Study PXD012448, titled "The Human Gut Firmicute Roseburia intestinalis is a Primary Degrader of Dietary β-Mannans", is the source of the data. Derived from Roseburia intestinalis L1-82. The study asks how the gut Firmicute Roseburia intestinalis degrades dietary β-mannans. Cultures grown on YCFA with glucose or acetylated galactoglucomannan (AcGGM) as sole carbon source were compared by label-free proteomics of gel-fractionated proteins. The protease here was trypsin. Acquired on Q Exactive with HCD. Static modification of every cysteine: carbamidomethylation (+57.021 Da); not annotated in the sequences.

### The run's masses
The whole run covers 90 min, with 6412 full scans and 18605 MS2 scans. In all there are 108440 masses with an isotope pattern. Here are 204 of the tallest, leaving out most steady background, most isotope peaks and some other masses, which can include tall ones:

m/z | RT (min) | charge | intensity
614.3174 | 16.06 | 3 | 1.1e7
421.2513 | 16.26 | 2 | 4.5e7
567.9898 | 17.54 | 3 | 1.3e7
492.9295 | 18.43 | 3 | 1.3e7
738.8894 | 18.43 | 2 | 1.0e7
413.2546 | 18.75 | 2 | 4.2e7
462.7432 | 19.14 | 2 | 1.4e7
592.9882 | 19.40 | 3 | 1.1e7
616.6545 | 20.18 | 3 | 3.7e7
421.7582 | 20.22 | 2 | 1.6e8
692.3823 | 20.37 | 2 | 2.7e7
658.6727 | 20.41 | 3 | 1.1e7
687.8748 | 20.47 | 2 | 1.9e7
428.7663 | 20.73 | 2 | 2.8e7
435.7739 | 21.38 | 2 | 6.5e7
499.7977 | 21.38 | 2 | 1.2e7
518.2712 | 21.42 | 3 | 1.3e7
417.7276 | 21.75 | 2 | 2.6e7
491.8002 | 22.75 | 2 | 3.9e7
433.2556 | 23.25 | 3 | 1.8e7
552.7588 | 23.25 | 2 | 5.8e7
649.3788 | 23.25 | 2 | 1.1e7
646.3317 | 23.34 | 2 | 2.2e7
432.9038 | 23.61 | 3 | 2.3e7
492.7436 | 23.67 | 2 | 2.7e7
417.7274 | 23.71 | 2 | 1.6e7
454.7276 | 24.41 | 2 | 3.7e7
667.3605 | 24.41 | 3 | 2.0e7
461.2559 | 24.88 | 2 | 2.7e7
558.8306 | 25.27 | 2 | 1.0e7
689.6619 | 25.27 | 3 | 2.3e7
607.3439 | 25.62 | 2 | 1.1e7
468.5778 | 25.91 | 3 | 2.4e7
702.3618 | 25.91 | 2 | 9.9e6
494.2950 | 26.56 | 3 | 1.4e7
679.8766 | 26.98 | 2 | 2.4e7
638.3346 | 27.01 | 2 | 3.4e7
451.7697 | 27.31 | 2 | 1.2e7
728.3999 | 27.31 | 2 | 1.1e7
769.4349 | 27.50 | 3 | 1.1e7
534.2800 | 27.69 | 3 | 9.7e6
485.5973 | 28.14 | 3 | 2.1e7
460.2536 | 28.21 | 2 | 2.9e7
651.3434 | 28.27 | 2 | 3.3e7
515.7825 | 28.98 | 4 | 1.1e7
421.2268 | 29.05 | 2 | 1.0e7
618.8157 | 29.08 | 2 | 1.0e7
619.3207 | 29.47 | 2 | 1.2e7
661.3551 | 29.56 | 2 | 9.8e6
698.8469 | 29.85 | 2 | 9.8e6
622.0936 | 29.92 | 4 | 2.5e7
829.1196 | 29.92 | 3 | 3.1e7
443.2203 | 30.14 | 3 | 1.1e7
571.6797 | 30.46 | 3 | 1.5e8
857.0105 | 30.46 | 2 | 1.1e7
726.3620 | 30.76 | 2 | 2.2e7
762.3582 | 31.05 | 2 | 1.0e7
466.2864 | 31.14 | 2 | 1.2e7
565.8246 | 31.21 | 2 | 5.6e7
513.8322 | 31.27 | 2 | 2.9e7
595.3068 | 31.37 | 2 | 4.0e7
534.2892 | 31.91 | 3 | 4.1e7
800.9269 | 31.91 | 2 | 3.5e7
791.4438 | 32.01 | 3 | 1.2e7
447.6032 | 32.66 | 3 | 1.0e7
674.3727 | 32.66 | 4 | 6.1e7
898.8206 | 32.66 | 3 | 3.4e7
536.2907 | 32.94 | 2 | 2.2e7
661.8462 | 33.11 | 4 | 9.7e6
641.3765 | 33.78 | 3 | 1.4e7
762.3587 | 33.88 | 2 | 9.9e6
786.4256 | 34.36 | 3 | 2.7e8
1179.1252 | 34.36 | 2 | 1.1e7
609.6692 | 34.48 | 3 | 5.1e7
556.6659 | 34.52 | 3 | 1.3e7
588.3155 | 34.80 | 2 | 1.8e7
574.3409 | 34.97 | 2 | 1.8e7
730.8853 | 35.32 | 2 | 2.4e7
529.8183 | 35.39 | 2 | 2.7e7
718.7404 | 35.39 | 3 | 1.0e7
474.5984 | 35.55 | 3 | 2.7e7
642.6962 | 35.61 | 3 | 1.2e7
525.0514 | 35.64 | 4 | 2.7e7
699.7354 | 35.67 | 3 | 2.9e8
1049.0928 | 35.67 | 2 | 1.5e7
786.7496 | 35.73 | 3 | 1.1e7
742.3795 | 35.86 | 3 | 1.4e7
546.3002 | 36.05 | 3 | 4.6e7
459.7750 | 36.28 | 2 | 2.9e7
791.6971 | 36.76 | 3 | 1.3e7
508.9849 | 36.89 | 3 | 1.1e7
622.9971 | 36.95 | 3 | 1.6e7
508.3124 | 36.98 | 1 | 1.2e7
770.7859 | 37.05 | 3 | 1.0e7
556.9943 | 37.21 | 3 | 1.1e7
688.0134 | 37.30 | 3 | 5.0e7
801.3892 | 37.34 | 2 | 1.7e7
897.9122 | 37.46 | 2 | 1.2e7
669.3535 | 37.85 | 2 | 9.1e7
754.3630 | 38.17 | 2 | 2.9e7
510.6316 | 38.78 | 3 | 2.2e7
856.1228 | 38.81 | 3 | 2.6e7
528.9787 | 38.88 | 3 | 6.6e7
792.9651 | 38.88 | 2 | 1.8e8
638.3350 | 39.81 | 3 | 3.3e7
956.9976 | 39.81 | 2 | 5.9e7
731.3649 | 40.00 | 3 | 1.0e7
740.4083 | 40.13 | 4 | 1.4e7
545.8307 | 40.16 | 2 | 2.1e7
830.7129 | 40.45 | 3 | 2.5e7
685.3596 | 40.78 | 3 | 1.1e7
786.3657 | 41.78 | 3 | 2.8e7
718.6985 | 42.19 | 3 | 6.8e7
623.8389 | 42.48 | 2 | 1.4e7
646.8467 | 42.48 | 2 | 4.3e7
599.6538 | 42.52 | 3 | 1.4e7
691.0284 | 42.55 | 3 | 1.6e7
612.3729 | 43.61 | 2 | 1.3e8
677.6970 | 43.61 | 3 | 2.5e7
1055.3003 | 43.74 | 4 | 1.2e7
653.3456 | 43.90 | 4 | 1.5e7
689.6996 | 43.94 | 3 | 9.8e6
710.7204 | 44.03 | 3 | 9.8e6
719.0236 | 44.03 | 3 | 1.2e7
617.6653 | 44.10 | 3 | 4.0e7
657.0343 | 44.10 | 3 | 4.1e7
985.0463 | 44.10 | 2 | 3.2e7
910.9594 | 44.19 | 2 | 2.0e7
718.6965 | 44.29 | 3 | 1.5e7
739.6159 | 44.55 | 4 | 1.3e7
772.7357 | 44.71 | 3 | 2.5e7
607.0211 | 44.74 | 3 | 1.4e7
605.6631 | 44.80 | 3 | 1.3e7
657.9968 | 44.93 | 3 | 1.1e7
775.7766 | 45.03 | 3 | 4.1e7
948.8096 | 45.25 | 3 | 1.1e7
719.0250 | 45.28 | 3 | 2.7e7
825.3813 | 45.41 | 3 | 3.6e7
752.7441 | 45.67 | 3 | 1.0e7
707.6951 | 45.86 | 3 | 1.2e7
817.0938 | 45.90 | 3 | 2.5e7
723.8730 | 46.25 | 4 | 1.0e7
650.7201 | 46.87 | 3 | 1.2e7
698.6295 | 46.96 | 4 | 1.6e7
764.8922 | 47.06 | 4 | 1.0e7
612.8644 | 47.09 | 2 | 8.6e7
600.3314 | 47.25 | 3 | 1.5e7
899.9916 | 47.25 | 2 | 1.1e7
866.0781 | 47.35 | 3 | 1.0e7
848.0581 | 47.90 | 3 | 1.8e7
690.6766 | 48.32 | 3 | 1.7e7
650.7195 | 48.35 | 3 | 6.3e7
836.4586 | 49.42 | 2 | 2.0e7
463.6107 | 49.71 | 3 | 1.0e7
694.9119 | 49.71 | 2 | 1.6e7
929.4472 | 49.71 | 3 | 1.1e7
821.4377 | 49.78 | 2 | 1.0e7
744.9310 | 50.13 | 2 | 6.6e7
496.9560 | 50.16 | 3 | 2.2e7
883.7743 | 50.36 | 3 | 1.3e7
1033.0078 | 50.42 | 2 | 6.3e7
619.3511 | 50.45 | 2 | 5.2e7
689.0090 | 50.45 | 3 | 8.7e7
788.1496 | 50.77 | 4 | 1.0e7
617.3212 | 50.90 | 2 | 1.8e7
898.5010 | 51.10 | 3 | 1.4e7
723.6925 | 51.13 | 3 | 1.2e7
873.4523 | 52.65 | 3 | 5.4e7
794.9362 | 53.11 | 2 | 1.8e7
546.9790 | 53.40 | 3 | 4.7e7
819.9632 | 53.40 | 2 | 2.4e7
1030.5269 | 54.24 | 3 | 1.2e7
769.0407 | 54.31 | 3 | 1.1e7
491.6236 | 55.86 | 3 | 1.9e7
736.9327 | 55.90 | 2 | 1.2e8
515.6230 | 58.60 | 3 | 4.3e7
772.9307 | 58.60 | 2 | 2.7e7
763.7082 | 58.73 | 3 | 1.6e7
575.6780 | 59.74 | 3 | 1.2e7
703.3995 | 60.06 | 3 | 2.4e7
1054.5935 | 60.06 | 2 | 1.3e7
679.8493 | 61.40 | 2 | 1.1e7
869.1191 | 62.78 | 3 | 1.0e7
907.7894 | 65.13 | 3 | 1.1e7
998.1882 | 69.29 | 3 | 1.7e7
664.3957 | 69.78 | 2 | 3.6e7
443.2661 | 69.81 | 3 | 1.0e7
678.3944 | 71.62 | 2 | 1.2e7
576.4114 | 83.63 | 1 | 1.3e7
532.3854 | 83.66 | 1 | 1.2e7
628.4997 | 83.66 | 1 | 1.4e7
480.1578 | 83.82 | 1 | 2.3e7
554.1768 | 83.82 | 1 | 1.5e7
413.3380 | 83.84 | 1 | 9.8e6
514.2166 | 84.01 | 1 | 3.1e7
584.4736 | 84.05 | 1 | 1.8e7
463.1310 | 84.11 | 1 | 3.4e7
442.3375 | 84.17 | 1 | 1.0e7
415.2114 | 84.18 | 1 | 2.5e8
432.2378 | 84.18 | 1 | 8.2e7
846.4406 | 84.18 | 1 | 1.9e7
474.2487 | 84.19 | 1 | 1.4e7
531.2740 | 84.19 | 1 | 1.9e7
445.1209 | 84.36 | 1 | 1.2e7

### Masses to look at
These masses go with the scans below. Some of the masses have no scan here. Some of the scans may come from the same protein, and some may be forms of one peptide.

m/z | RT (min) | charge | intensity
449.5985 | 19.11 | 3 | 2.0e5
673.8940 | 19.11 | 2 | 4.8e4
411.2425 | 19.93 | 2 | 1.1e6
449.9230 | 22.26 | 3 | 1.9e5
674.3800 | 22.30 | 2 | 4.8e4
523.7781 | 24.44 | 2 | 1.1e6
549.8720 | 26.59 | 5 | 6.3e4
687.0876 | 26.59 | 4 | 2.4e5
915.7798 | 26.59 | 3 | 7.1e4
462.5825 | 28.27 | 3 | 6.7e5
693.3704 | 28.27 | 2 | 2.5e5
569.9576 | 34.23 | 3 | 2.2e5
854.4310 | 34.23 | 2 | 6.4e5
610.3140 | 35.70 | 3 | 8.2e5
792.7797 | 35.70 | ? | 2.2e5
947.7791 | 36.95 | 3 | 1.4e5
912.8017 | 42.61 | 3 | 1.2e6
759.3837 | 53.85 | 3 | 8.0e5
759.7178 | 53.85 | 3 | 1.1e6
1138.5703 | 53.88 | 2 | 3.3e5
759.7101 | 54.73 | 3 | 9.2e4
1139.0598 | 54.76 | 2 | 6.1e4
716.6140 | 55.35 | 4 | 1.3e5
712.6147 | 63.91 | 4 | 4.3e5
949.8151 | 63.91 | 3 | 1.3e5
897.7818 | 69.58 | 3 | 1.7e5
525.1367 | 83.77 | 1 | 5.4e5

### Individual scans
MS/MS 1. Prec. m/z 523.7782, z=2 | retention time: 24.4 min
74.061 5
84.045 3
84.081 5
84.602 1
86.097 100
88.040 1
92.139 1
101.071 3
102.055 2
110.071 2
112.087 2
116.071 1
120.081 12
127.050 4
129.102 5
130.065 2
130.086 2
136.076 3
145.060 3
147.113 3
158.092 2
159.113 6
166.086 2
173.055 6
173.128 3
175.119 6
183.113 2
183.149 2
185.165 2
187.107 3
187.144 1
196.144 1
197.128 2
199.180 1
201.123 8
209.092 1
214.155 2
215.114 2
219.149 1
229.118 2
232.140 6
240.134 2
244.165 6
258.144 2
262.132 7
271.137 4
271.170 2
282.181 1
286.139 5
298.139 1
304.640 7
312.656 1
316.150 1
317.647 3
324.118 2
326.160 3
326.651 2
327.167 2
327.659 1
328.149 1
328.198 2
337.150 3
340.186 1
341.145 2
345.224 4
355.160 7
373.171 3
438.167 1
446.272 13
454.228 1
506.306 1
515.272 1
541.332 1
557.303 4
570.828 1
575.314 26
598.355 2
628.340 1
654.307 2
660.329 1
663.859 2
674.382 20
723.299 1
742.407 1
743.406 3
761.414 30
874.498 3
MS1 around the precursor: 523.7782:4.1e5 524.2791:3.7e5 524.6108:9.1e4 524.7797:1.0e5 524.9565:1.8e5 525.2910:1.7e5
What each peak is:
y1: 175.119
y2: 232.140
y3: 345.224
y4: 446.272
y5: 575.314
y6: 674.382
y7: 761.414
y8: 874.498
b2: 173.055
b3: 286.139
b4: 373.171
y1-NH3: 158.092
y2-NH3: 215.114
y3-NH3: 328.198
y5-H2O: 557.303
y7-H2O: 743.406
b4-H2O: 355.160
b5-H2O: 454.228
a2: 145.060
a3: 258.144
internal SV-CO: 159.113
internal LS-CO: 173.128
internal LS-H2O: 183.113
internal SV: 187.107
internal LS: 201.123
internal DL: 229.118
internal DLS-H2O: 298.139
internal DLS: 316.150
T immonium: 74.061
E-H2O immonium: 84.045
L/I immonium: 86.097
D immonium: 88.040
E immonium: 102.055
R-NH3 immonium: 112.087
Hits: {"GDLSVETLGR": 0.99}

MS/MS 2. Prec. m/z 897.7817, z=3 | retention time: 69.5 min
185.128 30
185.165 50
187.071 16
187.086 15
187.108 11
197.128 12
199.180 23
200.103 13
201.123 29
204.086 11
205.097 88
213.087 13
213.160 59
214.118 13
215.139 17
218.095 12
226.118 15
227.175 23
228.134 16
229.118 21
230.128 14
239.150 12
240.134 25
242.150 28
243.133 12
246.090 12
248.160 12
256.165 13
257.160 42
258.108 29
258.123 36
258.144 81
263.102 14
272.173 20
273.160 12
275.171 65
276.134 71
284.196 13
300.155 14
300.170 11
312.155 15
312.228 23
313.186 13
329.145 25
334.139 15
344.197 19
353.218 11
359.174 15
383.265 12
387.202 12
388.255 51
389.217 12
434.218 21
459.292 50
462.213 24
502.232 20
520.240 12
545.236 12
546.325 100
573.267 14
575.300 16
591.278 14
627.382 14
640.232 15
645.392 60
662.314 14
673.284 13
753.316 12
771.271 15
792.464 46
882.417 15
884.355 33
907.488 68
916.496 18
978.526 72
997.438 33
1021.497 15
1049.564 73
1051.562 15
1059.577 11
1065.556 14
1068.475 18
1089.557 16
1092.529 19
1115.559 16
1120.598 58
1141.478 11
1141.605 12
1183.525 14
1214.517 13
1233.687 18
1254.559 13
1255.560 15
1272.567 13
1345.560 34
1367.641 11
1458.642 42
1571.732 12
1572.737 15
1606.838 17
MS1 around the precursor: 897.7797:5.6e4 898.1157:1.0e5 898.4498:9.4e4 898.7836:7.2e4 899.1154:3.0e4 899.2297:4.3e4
What each peak is:
y2: 275.171
y3: 388.255
y4: 459.292
y5: 546.325
y6: 645.392
y7: 792.464
y8: 907.488
y9: 978.526
y10: 1049.564
y11: 1120.598
y12: 1233.687
y21++: 1115.559
b2: 205.097
b3: 276.134
b4: 462.213
b5: 575.300
b11: 1214.517
b12: 1345.560
b12++: 673.284
b13: 1458.642
b14: 1571.732
y2-H2O: 257.160
y2-NH3: 258.144
y6-H2O: 627.382
b2-H2O: 187.086
b3-H2O: 258.123
a4: 434.218
internal LA: 185.128
internal AD: 187.071
internal VS: 187.108
internal LL-CO: 199.180
internal LD-CO: 201.123
internal AAA: 214.118
internal LL: 227.175
internal LD: 229.118
internal IQ: 242.150
internal LAA: 256.165
internal AAD: 258.108
internal DF: 263.102
internal WL-CO: 272.173
internal WL: 300.170
internal AIQ: 313.186
internal AAAD: 329.145
internal ADF: 334.139
b14 M+1: 1572.737
Hits: {"GFAWLDTGNHDMLLAAADFVSAIQK": 0.99}

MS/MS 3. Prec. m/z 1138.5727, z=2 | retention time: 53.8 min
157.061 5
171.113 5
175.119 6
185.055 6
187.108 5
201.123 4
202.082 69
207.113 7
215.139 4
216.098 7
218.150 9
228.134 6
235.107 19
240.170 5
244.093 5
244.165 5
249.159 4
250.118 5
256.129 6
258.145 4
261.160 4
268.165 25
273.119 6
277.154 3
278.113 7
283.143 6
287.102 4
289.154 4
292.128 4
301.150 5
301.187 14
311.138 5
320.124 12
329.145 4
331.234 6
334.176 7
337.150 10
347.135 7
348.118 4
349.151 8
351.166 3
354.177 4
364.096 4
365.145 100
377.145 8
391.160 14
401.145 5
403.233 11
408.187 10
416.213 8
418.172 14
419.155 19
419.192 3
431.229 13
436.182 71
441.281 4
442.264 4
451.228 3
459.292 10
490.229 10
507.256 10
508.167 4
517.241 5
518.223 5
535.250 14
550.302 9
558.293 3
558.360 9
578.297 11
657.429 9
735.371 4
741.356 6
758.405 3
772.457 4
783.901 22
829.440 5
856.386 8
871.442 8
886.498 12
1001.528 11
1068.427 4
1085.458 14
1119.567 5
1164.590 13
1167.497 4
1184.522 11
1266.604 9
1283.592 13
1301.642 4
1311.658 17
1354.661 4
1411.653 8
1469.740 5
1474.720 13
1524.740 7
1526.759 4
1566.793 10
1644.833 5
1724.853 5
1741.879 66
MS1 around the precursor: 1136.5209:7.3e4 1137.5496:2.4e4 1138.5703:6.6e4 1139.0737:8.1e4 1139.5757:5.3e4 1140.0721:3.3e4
What each peak is:
y2: 218.150
y3: 331.234
y4: 459.292
y5: 558.360
y6: 657.429
y7: 772.457
y8: 886.498
y9: 1001.528
y10: 1164.590
y11: 1311.658
y12: 1474.720
y14: 1644.833
y15: 1741.879
y15++: 871.442
b2: 202.082
b3: 365.145
b4: 436.182
b5: 535.250
y2-NH3: 201.123
y4-H2O: 441.281
y4-NH3: 442.264
y15-NH3: 1724.853
b2-NH3: 185.055
b3-H2O: 347.135
b3-NH3: 348.118
b4-H2O: 418.172
b4-NH3: 419.155
b5-H2O: 517.241
b5-NH3: 518.223
a3: 337.150
a4: 408.187
a5: 507.256
internal AV: 171.113
internal YA-CO: 207.113
internal VQ: 228.134
internal YA: 235.107
internal LY-CO: 249.159
internal NY-CO: 250.118
internal AVP: 268.165
internal LY: 277.154
internal NY: 278.113
internal YF-CO: 283.143
internal YF: 311.138
internal NDV: 329.145
internal YAV: 334.176
internal NYA: 349.151
internal YAVP: 431.229
internal YDND: 508.167
internal PGLYF: 578.297
internal PGLYFY: 741.356
Hits: {"SNYAVPGLYFYDNDVVQIAK": 0.99}

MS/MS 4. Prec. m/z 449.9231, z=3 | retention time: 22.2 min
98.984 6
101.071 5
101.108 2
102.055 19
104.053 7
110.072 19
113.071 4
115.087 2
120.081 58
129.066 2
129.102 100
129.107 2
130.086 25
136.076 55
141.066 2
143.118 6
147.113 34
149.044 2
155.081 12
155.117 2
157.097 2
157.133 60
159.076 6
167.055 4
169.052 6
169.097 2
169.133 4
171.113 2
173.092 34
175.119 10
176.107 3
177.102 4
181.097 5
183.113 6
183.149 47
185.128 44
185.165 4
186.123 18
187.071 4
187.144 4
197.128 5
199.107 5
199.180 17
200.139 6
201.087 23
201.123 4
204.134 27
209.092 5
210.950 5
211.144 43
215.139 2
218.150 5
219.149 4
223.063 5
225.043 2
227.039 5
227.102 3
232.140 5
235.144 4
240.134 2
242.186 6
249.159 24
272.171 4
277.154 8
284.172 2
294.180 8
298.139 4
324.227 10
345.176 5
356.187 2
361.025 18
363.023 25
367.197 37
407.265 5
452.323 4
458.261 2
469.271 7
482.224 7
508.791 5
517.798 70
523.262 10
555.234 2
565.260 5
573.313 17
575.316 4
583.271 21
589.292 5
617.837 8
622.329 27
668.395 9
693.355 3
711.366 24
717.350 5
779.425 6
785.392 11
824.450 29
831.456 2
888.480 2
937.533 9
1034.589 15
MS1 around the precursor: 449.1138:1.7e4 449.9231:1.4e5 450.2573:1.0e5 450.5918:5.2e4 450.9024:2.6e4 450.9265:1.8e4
What each peak is:
y1: 147.113
y2: 204.134
y3: 367.197
y4: 482.224
y5: 583.271
y6: 711.366
y6++: 356.187
y7: 824.450
y8: 937.533
y8++: 469.271
y9: 1034.589
y9++: 517.798
y11++: 617.837
b2: 185.128
y1-H2O: 129.102
y1-NH3: 130.086
y2-H2O: 186.123
y5-H2O: 565.260
y6-H2O: 693.355
y9-H2O++: 508.791
y10-H2O++: 573.313
a2: 157.133
internal AEP: 298.139
internal PLL: 324.227
internal KTD: 345.176
internal PLLK: 452.323
internal LKTD: 458.261
internal PLLKTD: 668.395
K immonium: 101.108
E immonium: 102.055
Y immonium: 136.076
Hits: {"LAEPLLKTDYGK": 0.99}

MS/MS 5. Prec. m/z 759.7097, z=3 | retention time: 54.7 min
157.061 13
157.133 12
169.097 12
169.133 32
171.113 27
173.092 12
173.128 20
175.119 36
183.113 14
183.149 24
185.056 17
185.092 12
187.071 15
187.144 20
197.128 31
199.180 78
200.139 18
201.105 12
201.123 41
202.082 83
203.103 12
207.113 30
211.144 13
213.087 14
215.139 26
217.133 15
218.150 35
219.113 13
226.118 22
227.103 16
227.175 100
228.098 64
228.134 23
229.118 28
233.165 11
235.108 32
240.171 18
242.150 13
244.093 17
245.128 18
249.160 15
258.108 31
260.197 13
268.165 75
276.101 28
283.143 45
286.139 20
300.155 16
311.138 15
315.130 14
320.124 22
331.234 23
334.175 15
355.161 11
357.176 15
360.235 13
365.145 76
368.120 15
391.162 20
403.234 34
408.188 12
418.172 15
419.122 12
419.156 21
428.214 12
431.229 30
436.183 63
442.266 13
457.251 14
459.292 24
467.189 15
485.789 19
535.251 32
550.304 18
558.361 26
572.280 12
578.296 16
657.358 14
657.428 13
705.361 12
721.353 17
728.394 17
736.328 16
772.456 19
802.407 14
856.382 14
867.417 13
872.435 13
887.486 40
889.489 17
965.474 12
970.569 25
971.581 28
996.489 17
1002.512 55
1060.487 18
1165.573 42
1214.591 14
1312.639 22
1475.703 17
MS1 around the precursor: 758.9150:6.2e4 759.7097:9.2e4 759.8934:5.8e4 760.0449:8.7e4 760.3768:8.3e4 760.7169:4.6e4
What each peak is:
y2: 218.150
y3: 331.234
y8: 887.486
y9: 1002.512
y10: 1165.573
y11: 1312.639
y12: 1475.703
b2: 202.082
b3: 365.145
b4: 436.183
b5: 535.251
b8: 802.407
b9: 965.474
y2-H2O: 200.139
y2-NH3: 201.123
y4-H2O: 442.266
b2-NH3: 185.056
b4-H2O: 418.172
b4-NH3: 419.156
a4: 408.188
internal AVP: 268.165
internal YAV: 334.175
internal NDVV: 428.214
internal YAVP: 431.229
internal PGLYF: 578.296
Hits: {"SNYAVPGLYFYDNDVVEIAK": 0.98}

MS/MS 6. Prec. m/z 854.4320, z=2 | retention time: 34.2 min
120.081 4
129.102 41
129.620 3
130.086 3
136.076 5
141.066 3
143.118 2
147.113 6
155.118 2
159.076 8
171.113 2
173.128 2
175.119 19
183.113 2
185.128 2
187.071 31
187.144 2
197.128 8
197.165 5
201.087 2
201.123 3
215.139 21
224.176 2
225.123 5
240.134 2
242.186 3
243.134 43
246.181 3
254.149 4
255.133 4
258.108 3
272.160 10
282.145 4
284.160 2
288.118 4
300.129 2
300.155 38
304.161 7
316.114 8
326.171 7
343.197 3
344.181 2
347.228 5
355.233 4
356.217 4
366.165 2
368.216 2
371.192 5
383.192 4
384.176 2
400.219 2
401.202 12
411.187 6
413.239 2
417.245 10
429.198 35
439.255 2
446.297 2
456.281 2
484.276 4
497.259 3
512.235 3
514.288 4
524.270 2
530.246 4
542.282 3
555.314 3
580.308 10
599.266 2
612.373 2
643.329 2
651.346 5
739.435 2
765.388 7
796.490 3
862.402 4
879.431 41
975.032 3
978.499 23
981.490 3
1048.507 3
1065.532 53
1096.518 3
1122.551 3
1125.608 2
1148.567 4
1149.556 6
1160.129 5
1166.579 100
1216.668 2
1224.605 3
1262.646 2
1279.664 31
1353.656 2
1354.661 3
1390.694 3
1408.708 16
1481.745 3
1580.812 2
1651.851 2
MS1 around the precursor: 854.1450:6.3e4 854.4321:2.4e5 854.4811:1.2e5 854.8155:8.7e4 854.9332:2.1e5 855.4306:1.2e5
What each peak is:
y1: 175.119
y2: 304.161
y3: 417.245
y4: 580.308
y5: 651.346
y6: 765.388
y7: 879.431
y8: 978.499
y9: 1065.532
y10: 1166.579
y11: 1279.664
y12: 1408.708
b2: 187.071
b3: 300.155
b4: 429.198
b5: 542.282
b6: 643.329
y3-NH3: 400.219
y7-NH3: 862.402
y9-NH3: 1048.507
y10-H2O: 1148.567
y10-NH3: 1149.556
y11-NH3: 1262.646
y12-H2O: 1390.694
b3-H2O: 282.145
b4-H2O: 411.187
b5-H2O: 524.270
a2: 159.076
a3: 272.160
a4: 401.202
a5: 514.288
internal IT-CO: 187.144
internal IT-H2O: 197.128
internal IT: 215.139
internal EI-H2O: 225.123
internal EI: 243.134
internal NNA: 300.129
internal EIT-H2O: 326.171
internal EIT: 344.181
internal IEI: 356.217
Y immonium: 136.076
Hits: {"GEIEITSVNNAYLER": 0.99}

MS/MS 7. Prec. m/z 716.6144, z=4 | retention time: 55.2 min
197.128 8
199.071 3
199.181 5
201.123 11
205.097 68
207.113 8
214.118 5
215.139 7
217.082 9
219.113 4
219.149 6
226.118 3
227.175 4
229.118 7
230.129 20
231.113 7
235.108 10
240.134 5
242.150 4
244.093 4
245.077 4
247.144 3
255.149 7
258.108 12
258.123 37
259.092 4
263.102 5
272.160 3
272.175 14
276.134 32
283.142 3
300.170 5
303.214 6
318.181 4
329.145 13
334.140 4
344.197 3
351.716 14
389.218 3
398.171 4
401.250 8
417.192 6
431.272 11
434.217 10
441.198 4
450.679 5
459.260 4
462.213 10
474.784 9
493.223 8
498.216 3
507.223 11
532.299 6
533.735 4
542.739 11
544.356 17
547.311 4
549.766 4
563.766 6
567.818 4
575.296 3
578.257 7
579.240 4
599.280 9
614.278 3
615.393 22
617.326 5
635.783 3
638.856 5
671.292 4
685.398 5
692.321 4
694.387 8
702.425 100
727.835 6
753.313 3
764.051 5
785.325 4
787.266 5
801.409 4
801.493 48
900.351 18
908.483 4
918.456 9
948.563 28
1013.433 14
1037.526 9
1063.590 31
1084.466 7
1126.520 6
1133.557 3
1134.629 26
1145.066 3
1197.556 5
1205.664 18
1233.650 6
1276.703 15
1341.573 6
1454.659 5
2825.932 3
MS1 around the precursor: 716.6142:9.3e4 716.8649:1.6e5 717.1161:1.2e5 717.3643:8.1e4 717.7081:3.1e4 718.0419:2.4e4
Against scan 2, the neutral mass is about 172.11 Da heavier. The peaks in common include that scan's b2, b3, b4 and b5.
What each peak is:
y2: 303.214
y3: 431.272
y4: 544.356
y5: 615.393
y6: 702.425
y6++: 351.716
y7: 801.493
y7++: 401.250
y8: 948.563
y8++: 474.784
y9: 1063.590
y9++: 532.299
y10: 1134.629
y10++: 567.818
y11: 1205.664
y12: 1276.703
y12++: 638.856
y21++: 1145.066
y22+++: 801.409
b2: 205.097
b3: 276.134
b4: 462.213
b5: 575.296
y6-NH3: 685.398
b3-H2O: 258.123
a4: 434.217
internal DT-H2O: 199.071
internal LL-CO: 199.181
internal LD-CO: 201.123
internal AAA: 214.118
internal DT: 217.082
internal FA: 219.113
internal FV-CO: 219.149
internal LL: 227.175
internal LD: 229.118
internal DF-CO: 235.108
internal IQ: 242.150
internal FV: 247.144
internal AAD: 258.108
internal DF: 263.102
internal SAI: 272.160
internal WL-CO: 272.175
internal WL: 300.170
internal AAAD: 329.145
internal ADF: 334.140
Hits: {"GFAWLDTGNHDM[+15.9949]LLAAADFVSAIQKR": 0.99}

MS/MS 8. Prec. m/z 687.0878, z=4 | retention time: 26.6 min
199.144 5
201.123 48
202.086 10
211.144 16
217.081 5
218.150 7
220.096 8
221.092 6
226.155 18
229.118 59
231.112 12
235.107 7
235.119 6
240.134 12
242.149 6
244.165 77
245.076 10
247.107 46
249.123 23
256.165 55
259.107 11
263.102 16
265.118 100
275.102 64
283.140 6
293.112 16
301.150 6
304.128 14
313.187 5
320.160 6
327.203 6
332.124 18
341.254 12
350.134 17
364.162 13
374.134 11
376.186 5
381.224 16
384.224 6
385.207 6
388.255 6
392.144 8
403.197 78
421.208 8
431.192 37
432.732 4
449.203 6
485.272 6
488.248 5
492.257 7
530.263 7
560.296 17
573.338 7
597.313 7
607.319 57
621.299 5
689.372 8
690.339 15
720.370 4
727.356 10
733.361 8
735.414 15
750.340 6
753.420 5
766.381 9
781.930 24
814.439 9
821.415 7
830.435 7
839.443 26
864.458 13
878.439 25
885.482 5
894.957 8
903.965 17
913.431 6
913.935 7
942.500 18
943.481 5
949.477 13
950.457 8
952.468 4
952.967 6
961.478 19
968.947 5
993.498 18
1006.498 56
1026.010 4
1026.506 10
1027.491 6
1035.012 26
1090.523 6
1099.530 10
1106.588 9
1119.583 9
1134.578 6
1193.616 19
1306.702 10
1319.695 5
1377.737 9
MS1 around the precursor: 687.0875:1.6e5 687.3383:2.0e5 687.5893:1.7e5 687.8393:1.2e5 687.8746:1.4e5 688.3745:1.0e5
What each peak is:
y2: 244.165
y3: 381.224
y5: 607.319
y6: 735.414
y7: 864.458
y7++: 432.732
y8: 993.498
y9: 1106.588
y10: 1193.616
y10++: 597.313
y11: 1306.702
y12: 1377.737
y12++: 689.372
y13++: 753.420
y14++: 781.930
y15++: 839.443
y16++: 903.965
y17++: 961.478
y18++: 1035.012
y18+++: 690.339
y19++: 1099.530
y19+++: 733.361
y20+++: 766.381
b2: 293.112
b3: 350.134
b4: 449.203
y2-H2O: 226.155
y4-H2O: 492.257
y8-H2O++: 488.248
y15-H2O++: 830.435
y16-H2O++: 894.957
y17-H2O++: 952.468
y17-NH3++: 952.967
y18-H2O++: 1026.010
y18-NH3++: 1026.506
y19-H2O++: 1090.523
b2-H2O: 275.102
b3-H2O: 332.124
b4-H2O: 431.192
b5-H2O: 530.263
a2: 265.118
a4: 421.208
internal VV: 199.144
internal LS: 201.123
internal DE-CO: 217.081
internal YG: 221.092
internal VE: 229.118
internal FD-CO: 235.107
internal HP: 235.119
internal DE: 245.076
internal GVV: 256.165
internal FD: 263.102
internal N[+0.9840]GK: 301.150
internal YGV: 320.160
internal PEH: 364.162
internal EFD-H2O: 374.134
internal VEF: 376.186
internal GVVE: 385.207
internal EFD: 392.144
Hits: {"EYGVVEFDEN[+0.9840]GKALSIEEKPEHPK": 0.99}

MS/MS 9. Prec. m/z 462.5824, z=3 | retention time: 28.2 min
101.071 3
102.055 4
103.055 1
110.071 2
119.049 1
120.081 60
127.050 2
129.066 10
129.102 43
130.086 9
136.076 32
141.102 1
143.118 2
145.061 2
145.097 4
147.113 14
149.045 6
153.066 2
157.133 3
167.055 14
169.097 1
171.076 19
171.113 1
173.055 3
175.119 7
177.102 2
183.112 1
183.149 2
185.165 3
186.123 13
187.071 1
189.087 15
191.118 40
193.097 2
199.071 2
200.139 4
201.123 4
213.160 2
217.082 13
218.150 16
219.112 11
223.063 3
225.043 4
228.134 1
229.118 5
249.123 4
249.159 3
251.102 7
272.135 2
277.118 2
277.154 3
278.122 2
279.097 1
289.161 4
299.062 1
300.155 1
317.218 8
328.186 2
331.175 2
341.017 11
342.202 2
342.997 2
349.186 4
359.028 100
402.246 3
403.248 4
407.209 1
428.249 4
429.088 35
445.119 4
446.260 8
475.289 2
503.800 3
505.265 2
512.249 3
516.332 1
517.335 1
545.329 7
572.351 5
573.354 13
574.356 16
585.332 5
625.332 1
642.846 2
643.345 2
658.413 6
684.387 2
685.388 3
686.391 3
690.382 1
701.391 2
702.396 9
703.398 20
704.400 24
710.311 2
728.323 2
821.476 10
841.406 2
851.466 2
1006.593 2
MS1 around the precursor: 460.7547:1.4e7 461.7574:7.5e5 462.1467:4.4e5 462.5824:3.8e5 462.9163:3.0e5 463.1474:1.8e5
What each peak is:
y1: 147.113
y2: 218.150
y3: 317.218
y4: 446.260
y5: 545.329
y6: 658.413
y7: 821.476
y8++: 475.289
y9: 1006.593
y9++: 503.800
y10++: 585.332
y11++: 642.846
b2: 217.082
b6: 728.323
b7: 841.406
y1-H2O: 129.102
y1-NH3: 130.086
y2-H2O: 200.139
y2-NH3: 201.123
y4-H2O: 428.249
b2-H2O: 199.071
b6-H2O: 710.311
a2: 189.087
internal EVA: 300.155
internal VEV: 328.186
internal LVE: 342.202
internal YGK: 349.186
internal YLVE: 505.265
internal YGKY: 512.249
E immonium: 102.055
Y immonium: 136.076
y11++ M+1: 643.345
Hits: {"TDYGKYLVEVAK": 0.99}

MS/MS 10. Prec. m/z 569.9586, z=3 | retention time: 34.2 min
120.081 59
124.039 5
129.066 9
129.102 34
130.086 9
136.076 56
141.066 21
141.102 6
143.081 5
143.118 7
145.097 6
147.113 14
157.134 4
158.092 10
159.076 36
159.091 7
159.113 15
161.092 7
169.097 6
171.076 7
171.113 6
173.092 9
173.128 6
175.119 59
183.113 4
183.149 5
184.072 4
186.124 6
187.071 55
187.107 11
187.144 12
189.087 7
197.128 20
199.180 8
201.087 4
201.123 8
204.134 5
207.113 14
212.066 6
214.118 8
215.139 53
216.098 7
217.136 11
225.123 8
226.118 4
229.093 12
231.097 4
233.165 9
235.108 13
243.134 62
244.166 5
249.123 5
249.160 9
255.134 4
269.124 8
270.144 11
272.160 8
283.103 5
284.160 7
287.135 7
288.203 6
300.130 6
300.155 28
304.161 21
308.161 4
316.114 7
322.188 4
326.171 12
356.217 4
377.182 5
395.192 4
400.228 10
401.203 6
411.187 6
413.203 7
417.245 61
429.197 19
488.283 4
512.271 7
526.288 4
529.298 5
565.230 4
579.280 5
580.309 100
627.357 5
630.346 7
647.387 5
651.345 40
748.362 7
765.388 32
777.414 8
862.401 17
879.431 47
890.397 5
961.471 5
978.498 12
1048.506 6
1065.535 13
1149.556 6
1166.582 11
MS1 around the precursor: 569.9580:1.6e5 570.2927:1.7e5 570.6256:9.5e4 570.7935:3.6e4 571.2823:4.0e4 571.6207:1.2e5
Same neutral mass as scan 6, in a different charge state and at about the same time. Shared peaks include scan 6's y3, y4, y5, y6, y7, y8, y9 and y10.
What each peak is:
y1: 175.119
y2: 304.161
y3: 417.245
y4: 580.309
y5: 651.345
y6: 765.388
y7: 879.431
y8: 978.498
y9: 1065.535
y10: 1166.582
b2: 187.071
b3: 300.155
b4: 429.197
y1-NH3: 158.092
y2-NH3: 287.135
y6-NH3: 748.362
y7-NH3: 862.401
y8-NH3: 961.471
y9-NH3: 1048.506
y10-NH3: 1149.556
b4-H2O: 411.187
a2: 159.076
a3: 272.160
a4: 401.203
internal SV-CO: 159.113
internal TS-CO: 161.092
internal SV-H2O: 169.097
internal TS-H2O: 171.076
internal VN-CO: 186.124
internal SV: 187.107
internal IT-CO: 187.144
internal TS: 189.087
internal IT-H2O: 197.128
internal AY-CO: 207.113
internal VN: 214.118
internal IT: 215.139
internal EI-H2O: 225.123
internal NN: 229.093
internal AY: 235.108
internal EI: 243.134
internal NNA: 300.130
internal IEI: 356.217
Y immonium: 136.076
Hits: {"GEIEITSVNNAYLER": 0.99}

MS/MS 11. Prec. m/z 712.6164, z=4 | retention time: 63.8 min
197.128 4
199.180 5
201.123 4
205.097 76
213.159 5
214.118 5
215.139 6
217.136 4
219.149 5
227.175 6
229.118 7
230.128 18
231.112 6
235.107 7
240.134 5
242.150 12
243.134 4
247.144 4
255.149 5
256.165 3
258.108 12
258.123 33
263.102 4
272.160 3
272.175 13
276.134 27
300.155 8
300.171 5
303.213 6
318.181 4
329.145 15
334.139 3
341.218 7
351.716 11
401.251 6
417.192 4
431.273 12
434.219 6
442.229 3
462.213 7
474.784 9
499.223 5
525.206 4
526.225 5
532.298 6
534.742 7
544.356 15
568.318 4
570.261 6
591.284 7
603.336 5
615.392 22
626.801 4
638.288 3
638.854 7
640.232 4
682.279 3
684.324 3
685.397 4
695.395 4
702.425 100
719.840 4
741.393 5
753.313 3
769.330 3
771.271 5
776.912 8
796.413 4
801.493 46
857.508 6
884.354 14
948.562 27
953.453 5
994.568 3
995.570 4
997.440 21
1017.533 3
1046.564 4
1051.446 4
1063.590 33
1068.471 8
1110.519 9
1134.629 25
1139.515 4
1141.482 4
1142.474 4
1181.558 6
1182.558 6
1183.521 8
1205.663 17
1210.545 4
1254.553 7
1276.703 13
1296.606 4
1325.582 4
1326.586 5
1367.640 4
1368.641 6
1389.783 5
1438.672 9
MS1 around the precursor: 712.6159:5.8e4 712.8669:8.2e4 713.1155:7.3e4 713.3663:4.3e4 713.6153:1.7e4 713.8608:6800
Compared with scan 7, this peptide measures about 15.99 Da lighter. The peaks in common include that scan's y8, y8++, y9, y9++, y10, y11, y12 and y12++.
What each peak is:
y2: 303.213
y3: 431.273
y4: 544.356
y5: 615.392
y6: 702.425
y6++: 351.716
y7: 801.493
y7++: 401.251
y8: 948.562
y8++: 474.784
y9: 1063.590
y9++: 532.298
y10: 1134.629
y11: 1205.663
y11++: 603.336
y12: 1276.703
y12++: 638.854
y13: 1389.783
y13++: 695.395
b2: 205.097
b3: 276.134
b4: 462.213
y6-NH3: 685.397
y9-NH3: 1046.564
b3-H2O: 258.123
a4: 434.219
internal LL-CO: 199.180
internal LD-CO: 201.123
internal AAA: 214.118
internal FV-CO: 219.149
internal LL: 227.175
internal LD: 229.118
internal DF-CO: 235.107
internal IQ: 242.150
internal FV: 247.144
internal LAA: 256.165
internal AAD: 258.108
internal DF: 263.102
internal SAI: 272.160
internal WL-CO: 272.175
internal WL: 300.171
internal AAAD: 329.145
internal ADF: 334.139
Hits: {"GFAWLDTGNHDMLLAAADFVSAIQKR": 0.99}

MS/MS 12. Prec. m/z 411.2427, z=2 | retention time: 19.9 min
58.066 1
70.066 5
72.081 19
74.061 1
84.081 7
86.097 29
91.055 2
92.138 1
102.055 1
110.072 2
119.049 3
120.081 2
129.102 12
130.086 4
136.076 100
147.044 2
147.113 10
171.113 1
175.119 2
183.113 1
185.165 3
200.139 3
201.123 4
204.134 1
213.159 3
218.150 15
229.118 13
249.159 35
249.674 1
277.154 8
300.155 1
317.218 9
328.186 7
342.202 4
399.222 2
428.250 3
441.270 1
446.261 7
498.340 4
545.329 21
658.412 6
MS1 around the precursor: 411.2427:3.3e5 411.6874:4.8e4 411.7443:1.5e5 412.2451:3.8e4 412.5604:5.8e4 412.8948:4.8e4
Compared with scan 9, the neutral mass is about 564.25 Da lighter. The peaks in common include that scan's y1, y2, y3, y4, y5 and y6. Moved by the same mass: that scan's b7 to 277.154 (b2 here).
What each peak is:
y1: 147.113
y2: 218.150
y3: 317.218
y4: 446.261
y5: 545.329
y6: 658.412
b2: 277.154
y1-H2O: 129.102
y1-NH3: 130.086
y2-H2O: 200.139
y2-NH3: 201.123
y4-H2O: 428.250
a2: 249.159
internal VA: 171.113
internal LV-CO: 185.165
internal LV: 213.159
internal VE: 229.118
internal EVA: 300.155
internal VEV: 328.186
internal LVE: 342.202
internal VEVA: 399.222
internal LVEV: 441.270
V immonium: 72.081
K-NH3 immonium: 84.081
L/I immonium: 86.097
E immonium: 102.055
Y immonium: 136.076
Hits: {"YLVEVAK": 0.99}

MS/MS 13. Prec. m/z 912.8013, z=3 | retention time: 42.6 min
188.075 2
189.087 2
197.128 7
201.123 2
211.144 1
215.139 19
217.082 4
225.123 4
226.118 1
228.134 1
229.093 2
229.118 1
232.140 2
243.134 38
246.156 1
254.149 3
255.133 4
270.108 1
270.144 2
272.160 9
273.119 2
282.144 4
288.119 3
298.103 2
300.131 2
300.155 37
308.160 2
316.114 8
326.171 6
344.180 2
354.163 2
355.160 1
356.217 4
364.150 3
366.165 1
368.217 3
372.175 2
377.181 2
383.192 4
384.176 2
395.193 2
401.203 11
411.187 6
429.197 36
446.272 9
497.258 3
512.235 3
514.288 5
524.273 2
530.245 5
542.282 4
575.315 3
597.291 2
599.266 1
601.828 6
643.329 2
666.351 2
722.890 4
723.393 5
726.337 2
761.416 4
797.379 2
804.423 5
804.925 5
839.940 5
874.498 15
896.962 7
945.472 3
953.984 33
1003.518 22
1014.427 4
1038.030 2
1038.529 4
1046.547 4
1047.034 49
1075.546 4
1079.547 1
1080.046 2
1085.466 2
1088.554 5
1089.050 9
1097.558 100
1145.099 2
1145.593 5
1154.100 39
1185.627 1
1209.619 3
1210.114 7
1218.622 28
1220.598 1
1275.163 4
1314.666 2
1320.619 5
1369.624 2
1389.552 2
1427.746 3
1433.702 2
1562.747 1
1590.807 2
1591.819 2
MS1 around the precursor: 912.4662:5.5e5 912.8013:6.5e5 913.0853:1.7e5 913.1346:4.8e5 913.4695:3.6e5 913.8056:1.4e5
What each peak is:
y2: 232.140
y4: 446.272
y5: 575.315
y7: 761.416
y8: 874.498
y10: 1046.547
y11++: 601.828
y12++: 666.351
y13++: 722.890
y14++: 804.423
y15++: 839.940
y16++: 896.962
y17++: 953.984
y18++: 1003.518
y19++: 1047.034
y20++: 1097.558
y21++: 1154.100
y22++: 1218.622
y23++: 1275.163
b3: 300.155
b4: 429.197
b5: 542.282
b6: 643.329
y11-NH3: 1185.627
y12-NH3: 1314.666
y13-NH3: 1427.746
y14-NH3: 1590.807
y17-NH3++: 945.472
y19-H2O++: 1038.030
y19-NH3++: 1038.529
y20-H2O++: 1088.554
y20-NH3++: 1089.050
y21-H2O++: 1145.099
y21-NH3++: 1145.593
y22-H2O++: 1209.619
y22-NH3++: 1210.114
b3-H2O: 282.144
b4-H2O: 411.187
b5-H2O: 524.273
a3: 272.160
a4: 401.203
a5: 514.288
internal TS: 189.087
internal IT-H2O: 197.128
internal LS: 201.123
internal IT: 215.139
internal EI-H2O: 225.123
internal NN: 229.093
internal DL: 229.118
internal EI: 243.134
internal NNA: 300.131
internal EIT-H2O: 326.171
internal EIT: 344.180
internal EIE-H2O: 354.163
internal IEI: 356.217
internal EIE: 372.175
y13++ M+1: 723.393
y14++ M+1: 804.925
y14-NH3 M+1: 1591.819
Hits: {"GEIEITSVNNAYLERGDLSVETLGR with an M+1 precursor": 0.99}

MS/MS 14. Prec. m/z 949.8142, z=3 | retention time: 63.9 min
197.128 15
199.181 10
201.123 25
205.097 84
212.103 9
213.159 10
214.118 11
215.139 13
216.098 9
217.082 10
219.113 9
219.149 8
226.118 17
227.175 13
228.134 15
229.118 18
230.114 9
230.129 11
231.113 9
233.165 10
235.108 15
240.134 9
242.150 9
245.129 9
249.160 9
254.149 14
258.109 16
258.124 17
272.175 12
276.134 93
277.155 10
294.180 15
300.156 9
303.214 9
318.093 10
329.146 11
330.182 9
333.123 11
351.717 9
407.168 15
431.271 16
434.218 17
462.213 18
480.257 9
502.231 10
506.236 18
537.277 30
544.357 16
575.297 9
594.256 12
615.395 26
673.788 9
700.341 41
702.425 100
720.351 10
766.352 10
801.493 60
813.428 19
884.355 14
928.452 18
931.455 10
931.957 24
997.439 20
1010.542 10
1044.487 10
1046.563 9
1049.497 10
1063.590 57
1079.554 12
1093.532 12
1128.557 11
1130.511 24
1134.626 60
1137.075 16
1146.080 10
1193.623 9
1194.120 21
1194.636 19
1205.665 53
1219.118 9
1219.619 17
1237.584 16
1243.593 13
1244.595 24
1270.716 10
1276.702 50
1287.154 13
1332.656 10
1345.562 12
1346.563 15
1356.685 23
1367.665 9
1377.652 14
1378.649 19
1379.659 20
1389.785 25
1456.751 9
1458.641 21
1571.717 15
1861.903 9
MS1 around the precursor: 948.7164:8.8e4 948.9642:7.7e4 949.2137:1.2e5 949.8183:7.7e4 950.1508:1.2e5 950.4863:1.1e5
The same neutral mass as scan 11, in a different charge state and at about the same time. Shared peaks include scan 11's y6, y6++, y7, y9, y10, y11, y12 and y13.
What each peak is:
y2: 303.214
y3: 431.271
y4: 544.357
y5: 615.395
y6: 702.425
y6++: 351.717
y7: 801.493
y9: 1063.590
y10: 1134.626
y11: 1205.665
y12: 1276.702
y13: 1389.785
y20++: 1079.554
y21++: 1137.075
y22++: 1193.623
b2: 205.097
b3: 276.134
b4: 462.213
b5: 575.297
b12: 1345.562
b13: 1458.641
b14: 1571.717
y9-NH3: 1046.563
y21-NH3++: 1128.557
b3-H2O: 258.124
a4: 434.218
internal LL-CO: 199.181
internal LD-CO: 201.123
internal AAA: 214.118
internal DT: 217.082
internal FA: 219.113
internal LL: 227.175
internal LD: 229.118
internal IQ: 242.150
internal AAD: 258.109
internal AAAD: 329.146
y22++ M+1: 1194.120
b12 M+1: 1346.563
Hits: {"GFAWLDTGNHDMLLAAADFVSAIQKR": 0.99}

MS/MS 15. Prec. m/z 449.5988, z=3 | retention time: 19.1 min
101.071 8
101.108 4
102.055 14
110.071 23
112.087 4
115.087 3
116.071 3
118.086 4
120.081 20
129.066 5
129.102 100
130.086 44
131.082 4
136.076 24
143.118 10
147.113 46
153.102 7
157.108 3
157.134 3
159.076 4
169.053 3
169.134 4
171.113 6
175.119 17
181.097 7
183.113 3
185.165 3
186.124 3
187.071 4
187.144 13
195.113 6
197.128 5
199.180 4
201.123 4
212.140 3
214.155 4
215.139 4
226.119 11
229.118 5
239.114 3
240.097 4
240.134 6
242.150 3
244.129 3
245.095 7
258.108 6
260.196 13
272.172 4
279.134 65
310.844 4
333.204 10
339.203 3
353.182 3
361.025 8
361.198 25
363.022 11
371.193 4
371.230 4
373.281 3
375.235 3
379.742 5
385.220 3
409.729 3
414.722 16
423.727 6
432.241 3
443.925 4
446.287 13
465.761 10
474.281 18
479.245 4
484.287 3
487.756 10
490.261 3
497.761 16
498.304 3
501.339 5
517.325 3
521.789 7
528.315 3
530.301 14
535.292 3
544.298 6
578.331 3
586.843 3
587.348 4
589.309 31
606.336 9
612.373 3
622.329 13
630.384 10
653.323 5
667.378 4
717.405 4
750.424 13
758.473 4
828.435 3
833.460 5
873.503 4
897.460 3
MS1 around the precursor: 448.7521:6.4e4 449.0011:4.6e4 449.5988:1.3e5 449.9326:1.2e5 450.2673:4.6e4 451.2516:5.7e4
What each peak is:
y1: 147.113
y2: 260.196
y3: 373.281
y3++: 187.144
y4: 501.339
y5: 630.384
y6: 758.473
y6++: 379.742
y7: 873.503
b3: 361.198
b4: 474.281
b5: 589.309
b6: 717.405
b7++: 423.727
b8++: 487.756
b9++: 544.298
y1-H2O: 129.102
y1-NH3: 130.086
y5-H2O: 612.373
y6-NH3++: 371.230
b7-H2O: 828.435
b7-H2O++: 414.722
b8-NH3++: 479.245
b9-H2O++: 535.292
a3: 333.204
a4: 446.287
prec-NH3+++: 443.925
internal EQL-H2O: 353.182
internal EQL: 371.193
Q immonium: 101.071
K immonium: 101.108
E immonium: 102.055
R-NH3 immonium: 112.087
F immonium: 120.081
Hits: {"RGFIDKEQLLK": 0.99}

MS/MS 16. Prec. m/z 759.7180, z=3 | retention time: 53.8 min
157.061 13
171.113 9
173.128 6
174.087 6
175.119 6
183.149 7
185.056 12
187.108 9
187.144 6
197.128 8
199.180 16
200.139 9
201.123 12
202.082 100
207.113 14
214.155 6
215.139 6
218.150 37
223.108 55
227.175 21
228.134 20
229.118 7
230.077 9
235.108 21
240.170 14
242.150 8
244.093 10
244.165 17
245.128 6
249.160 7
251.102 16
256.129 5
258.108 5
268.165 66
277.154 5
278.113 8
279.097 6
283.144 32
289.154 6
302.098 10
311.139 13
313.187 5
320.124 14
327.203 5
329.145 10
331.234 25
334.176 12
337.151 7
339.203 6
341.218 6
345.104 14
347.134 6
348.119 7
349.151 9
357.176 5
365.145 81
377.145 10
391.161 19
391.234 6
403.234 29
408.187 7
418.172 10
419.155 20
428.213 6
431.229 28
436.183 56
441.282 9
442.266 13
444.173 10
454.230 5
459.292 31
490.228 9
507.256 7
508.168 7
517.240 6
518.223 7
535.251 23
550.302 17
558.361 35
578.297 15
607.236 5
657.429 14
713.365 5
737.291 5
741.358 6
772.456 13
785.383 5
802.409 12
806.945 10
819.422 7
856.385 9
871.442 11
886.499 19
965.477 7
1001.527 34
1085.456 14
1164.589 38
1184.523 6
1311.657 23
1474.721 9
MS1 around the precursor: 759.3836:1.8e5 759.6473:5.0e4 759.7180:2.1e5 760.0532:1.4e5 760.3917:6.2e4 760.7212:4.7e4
What each peak is:
y2: 218.150
y3: 331.234
y4: 459.292
y5: 558.361
y6: 657.429
y7: 772.456
y8: 886.499
y9: 1001.527
y10: 1164.589
y11: 1311.657
y12: 1474.721
y15++: 871.442
b2: 202.082
b3: 365.145
b4: 436.183
b5: 535.251
b8: 802.409
b9: 965.477
y2-H2O: 200.139
y2-NH3: 201.123
y4-H2O: 441.282
y4-NH3: 442.266
b2-NH3: 185.056
b3-H2O: 347.134
b3-NH3: 348.119
b4-H2O: 418.172
b4-NH3: 419.155
b5-H2O: 517.240
b5-NH3: 518.223
b8-NH3: 785.383
a2: 174.087
a3: 337.151
a4: 408.187
a5: 507.256
internal AV: 171.113
internal VP: 197.128
internal YA-CO: 207.113
internal QI-CO: 214.155
internal VQ: 228.134
internal DN: 230.077
internal YA: 235.108
internal QI: 242.150
internal LY-CO: 249.160
internal YD-CO: 251.102
internal AVP: 268.165
internal LY: 277.154
internal NY: 278.113
internal YD: 279.097
internal YF-CO: 283.144
internal YF: 311.139
internal QIA: 313.187
internal VVQ: 327.203
internal NDV: 329.145
internal YAV: 334.176
internal VQI: 341.218
internal DND: 345.104
internal NYA: 349.151
internal NDVV: 428.213
internal YAVP: 431.229
internal DNDV: 444.173
internal YDND: 508.168
internal PGLYF: 578.297
internal PGLYFY: 741.358
Hits: {"SNYAVPGLYFYDNDVVQIAK with an M+1 precursor": 0.90}

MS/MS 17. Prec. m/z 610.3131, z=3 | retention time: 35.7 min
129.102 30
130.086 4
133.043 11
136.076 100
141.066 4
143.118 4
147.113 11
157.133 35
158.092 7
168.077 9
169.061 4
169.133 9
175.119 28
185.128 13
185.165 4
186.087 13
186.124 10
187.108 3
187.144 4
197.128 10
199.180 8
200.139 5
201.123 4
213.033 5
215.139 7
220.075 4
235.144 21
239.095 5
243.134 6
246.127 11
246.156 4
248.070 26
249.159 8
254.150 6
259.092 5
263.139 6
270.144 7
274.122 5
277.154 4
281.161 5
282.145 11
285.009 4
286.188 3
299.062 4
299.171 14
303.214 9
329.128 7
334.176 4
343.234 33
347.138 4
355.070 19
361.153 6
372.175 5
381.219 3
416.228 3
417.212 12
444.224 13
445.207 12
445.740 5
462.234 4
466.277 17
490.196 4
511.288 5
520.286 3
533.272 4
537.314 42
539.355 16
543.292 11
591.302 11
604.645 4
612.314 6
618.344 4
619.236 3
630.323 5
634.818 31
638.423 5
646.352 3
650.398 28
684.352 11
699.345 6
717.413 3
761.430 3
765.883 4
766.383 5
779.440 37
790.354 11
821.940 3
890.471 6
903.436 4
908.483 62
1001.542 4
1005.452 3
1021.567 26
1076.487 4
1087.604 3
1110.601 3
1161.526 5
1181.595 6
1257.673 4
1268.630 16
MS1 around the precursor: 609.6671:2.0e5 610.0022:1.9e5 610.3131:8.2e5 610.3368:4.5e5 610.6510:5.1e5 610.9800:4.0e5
What each peak is:
y1: 175.119
y2: 303.214
y3: 466.277
y4: 537.314
y5: 650.398
y6: 779.440
y7: 908.483
y8: 1021.567
y8++: 511.288
y9: 1181.595
y9++: 591.302
y10: 1268.630
y10++: 634.818
y11++: 684.352
y12++: 765.883
b2: 186.087
b3: 299.171
b4: 462.234
y2-NH3: 286.188
y4-NH3: 520.286
y6-H2O: 761.430
y6-H2O++: 381.219
y7-H2O: 890.471
y7-H2O++: 445.740
b2-H2O: 168.077
b2-NH3: 169.061
b3-H2O: 281.161
b3-NH3: 282.145
b4-H2O: 444.224
b4-NH3: 445.207
b5-H2O: 543.292
b6-H2O: 630.323
b7-H2O: 790.354
b8-H2O: 903.436
b10-H2O: 1161.526
a2: 158.092
internal VS: 187.108
internal IE-CO: 215.139
internal SC-CO: 220.075
internal YV-CO: 235.144
internal IE: 243.134
internal CI-CO: 246.127
internal SC: 248.070
internal LY-CO: 249.159
internal EE: 259.092
internal YV: 263.139
internal CI: 274.122
internal LY: 277.154
internal VSC-H2O: 329.128
internal GLY: 334.176
internal VSC: 347.138
internal SCI: 361.153
internal IEE: 372.175
internal SCIE: 490.196
C(cam) immonium: 133.043
Y immonium: 136.076
y12++ M+1: 766.383
Hits: {"QGLYVSCIEEIAYKR": 0.99}
Likely co-fragmented peptide: AIAEGKFDDEIVPVPVK (3+), giving y1 147.113, b2 185.128, y3 343.234, y5 539.355, y6 638.423, b10 1076.487, y10 1110.601, y11 1257.673

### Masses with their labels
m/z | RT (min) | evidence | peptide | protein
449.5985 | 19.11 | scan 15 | RGFIDKEQLLK | rfbA
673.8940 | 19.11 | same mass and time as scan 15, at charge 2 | RGFIDKEQLLK | rfbA
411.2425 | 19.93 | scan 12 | YLVEVAK | rfbA
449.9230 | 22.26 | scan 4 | LAEPLLKTDYGK | rfbA
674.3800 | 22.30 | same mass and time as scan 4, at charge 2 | LAEPLLKTDYGK | rfbA
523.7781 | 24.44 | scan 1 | GDLSVETLGR | rfbA
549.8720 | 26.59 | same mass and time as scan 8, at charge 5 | EYGVVEFDEN[+0.9840]GKALSIEEKPEHPK | rfbA
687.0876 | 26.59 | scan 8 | EYGVVEFDEN[+0.9840]GKALSIEEKPEHPK | rfbA
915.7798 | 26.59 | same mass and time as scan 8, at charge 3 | EYGVVEFDEN[+0.9840]GKALSIEEKPEHPK | rfbA
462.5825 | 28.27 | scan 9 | TDYGKYLVEVAK | rfbA
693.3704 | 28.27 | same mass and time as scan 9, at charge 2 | TDYGKYLVEVAK | rfbA
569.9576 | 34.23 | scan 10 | GEIEITSVNNAYLER | rfbA
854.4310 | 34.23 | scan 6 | GEIEITSVNNAYLER | rfbA
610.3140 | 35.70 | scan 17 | QGLYVSCIEEIAYKR | rfbA
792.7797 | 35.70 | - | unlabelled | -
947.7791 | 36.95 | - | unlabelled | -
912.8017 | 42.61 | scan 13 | GEIEITSVNNAYLERGDLSVETLGR with an M+1 precursor | rfbA
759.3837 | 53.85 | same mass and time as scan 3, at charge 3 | SNYAVPGLYFYDNDVVQIAK | rfbA
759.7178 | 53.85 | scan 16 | SNYAVPGLYFYDNDVVQIAK with an M+1 precursor | rfbA
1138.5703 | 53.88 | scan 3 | SNYAVPGLYFYDNDVVQIAK | rfbA
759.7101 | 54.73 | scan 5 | SNYAVPGLYFYDNDVVEIAK | rfbA (or a close relative)
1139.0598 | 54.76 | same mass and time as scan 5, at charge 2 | SNYAVPGLYFYDNDVVEIAK | rfbA (or a close relative)
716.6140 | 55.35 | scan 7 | GFAWLDTGNHDM[+15.9949]LLAAADFVSAIQKR | rfbA
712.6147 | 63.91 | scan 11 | GFAWLDTGNHDMLLAAADFVSAIQKR | rfbA
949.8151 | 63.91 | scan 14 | GFAWLDTGNHDMLLAAADFVSAIQKR | rfbA
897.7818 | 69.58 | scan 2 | GFAWLDTGNHDMLLAAADFVSAIQK | rfbA
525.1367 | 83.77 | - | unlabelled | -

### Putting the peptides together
- Scans 1, 2, 3, 4, 5, 6, 7, 8, 9, 10, 11, 12, 13, 14, 15, 16 and 17: 13 peptides of Glucose-1-phosphate thymidylyltransferase (rfbA, C7G9J9). These scans cover residues 145-188 and 196-290 of its 292 residues. 1 of the peptides could also come from a close relative.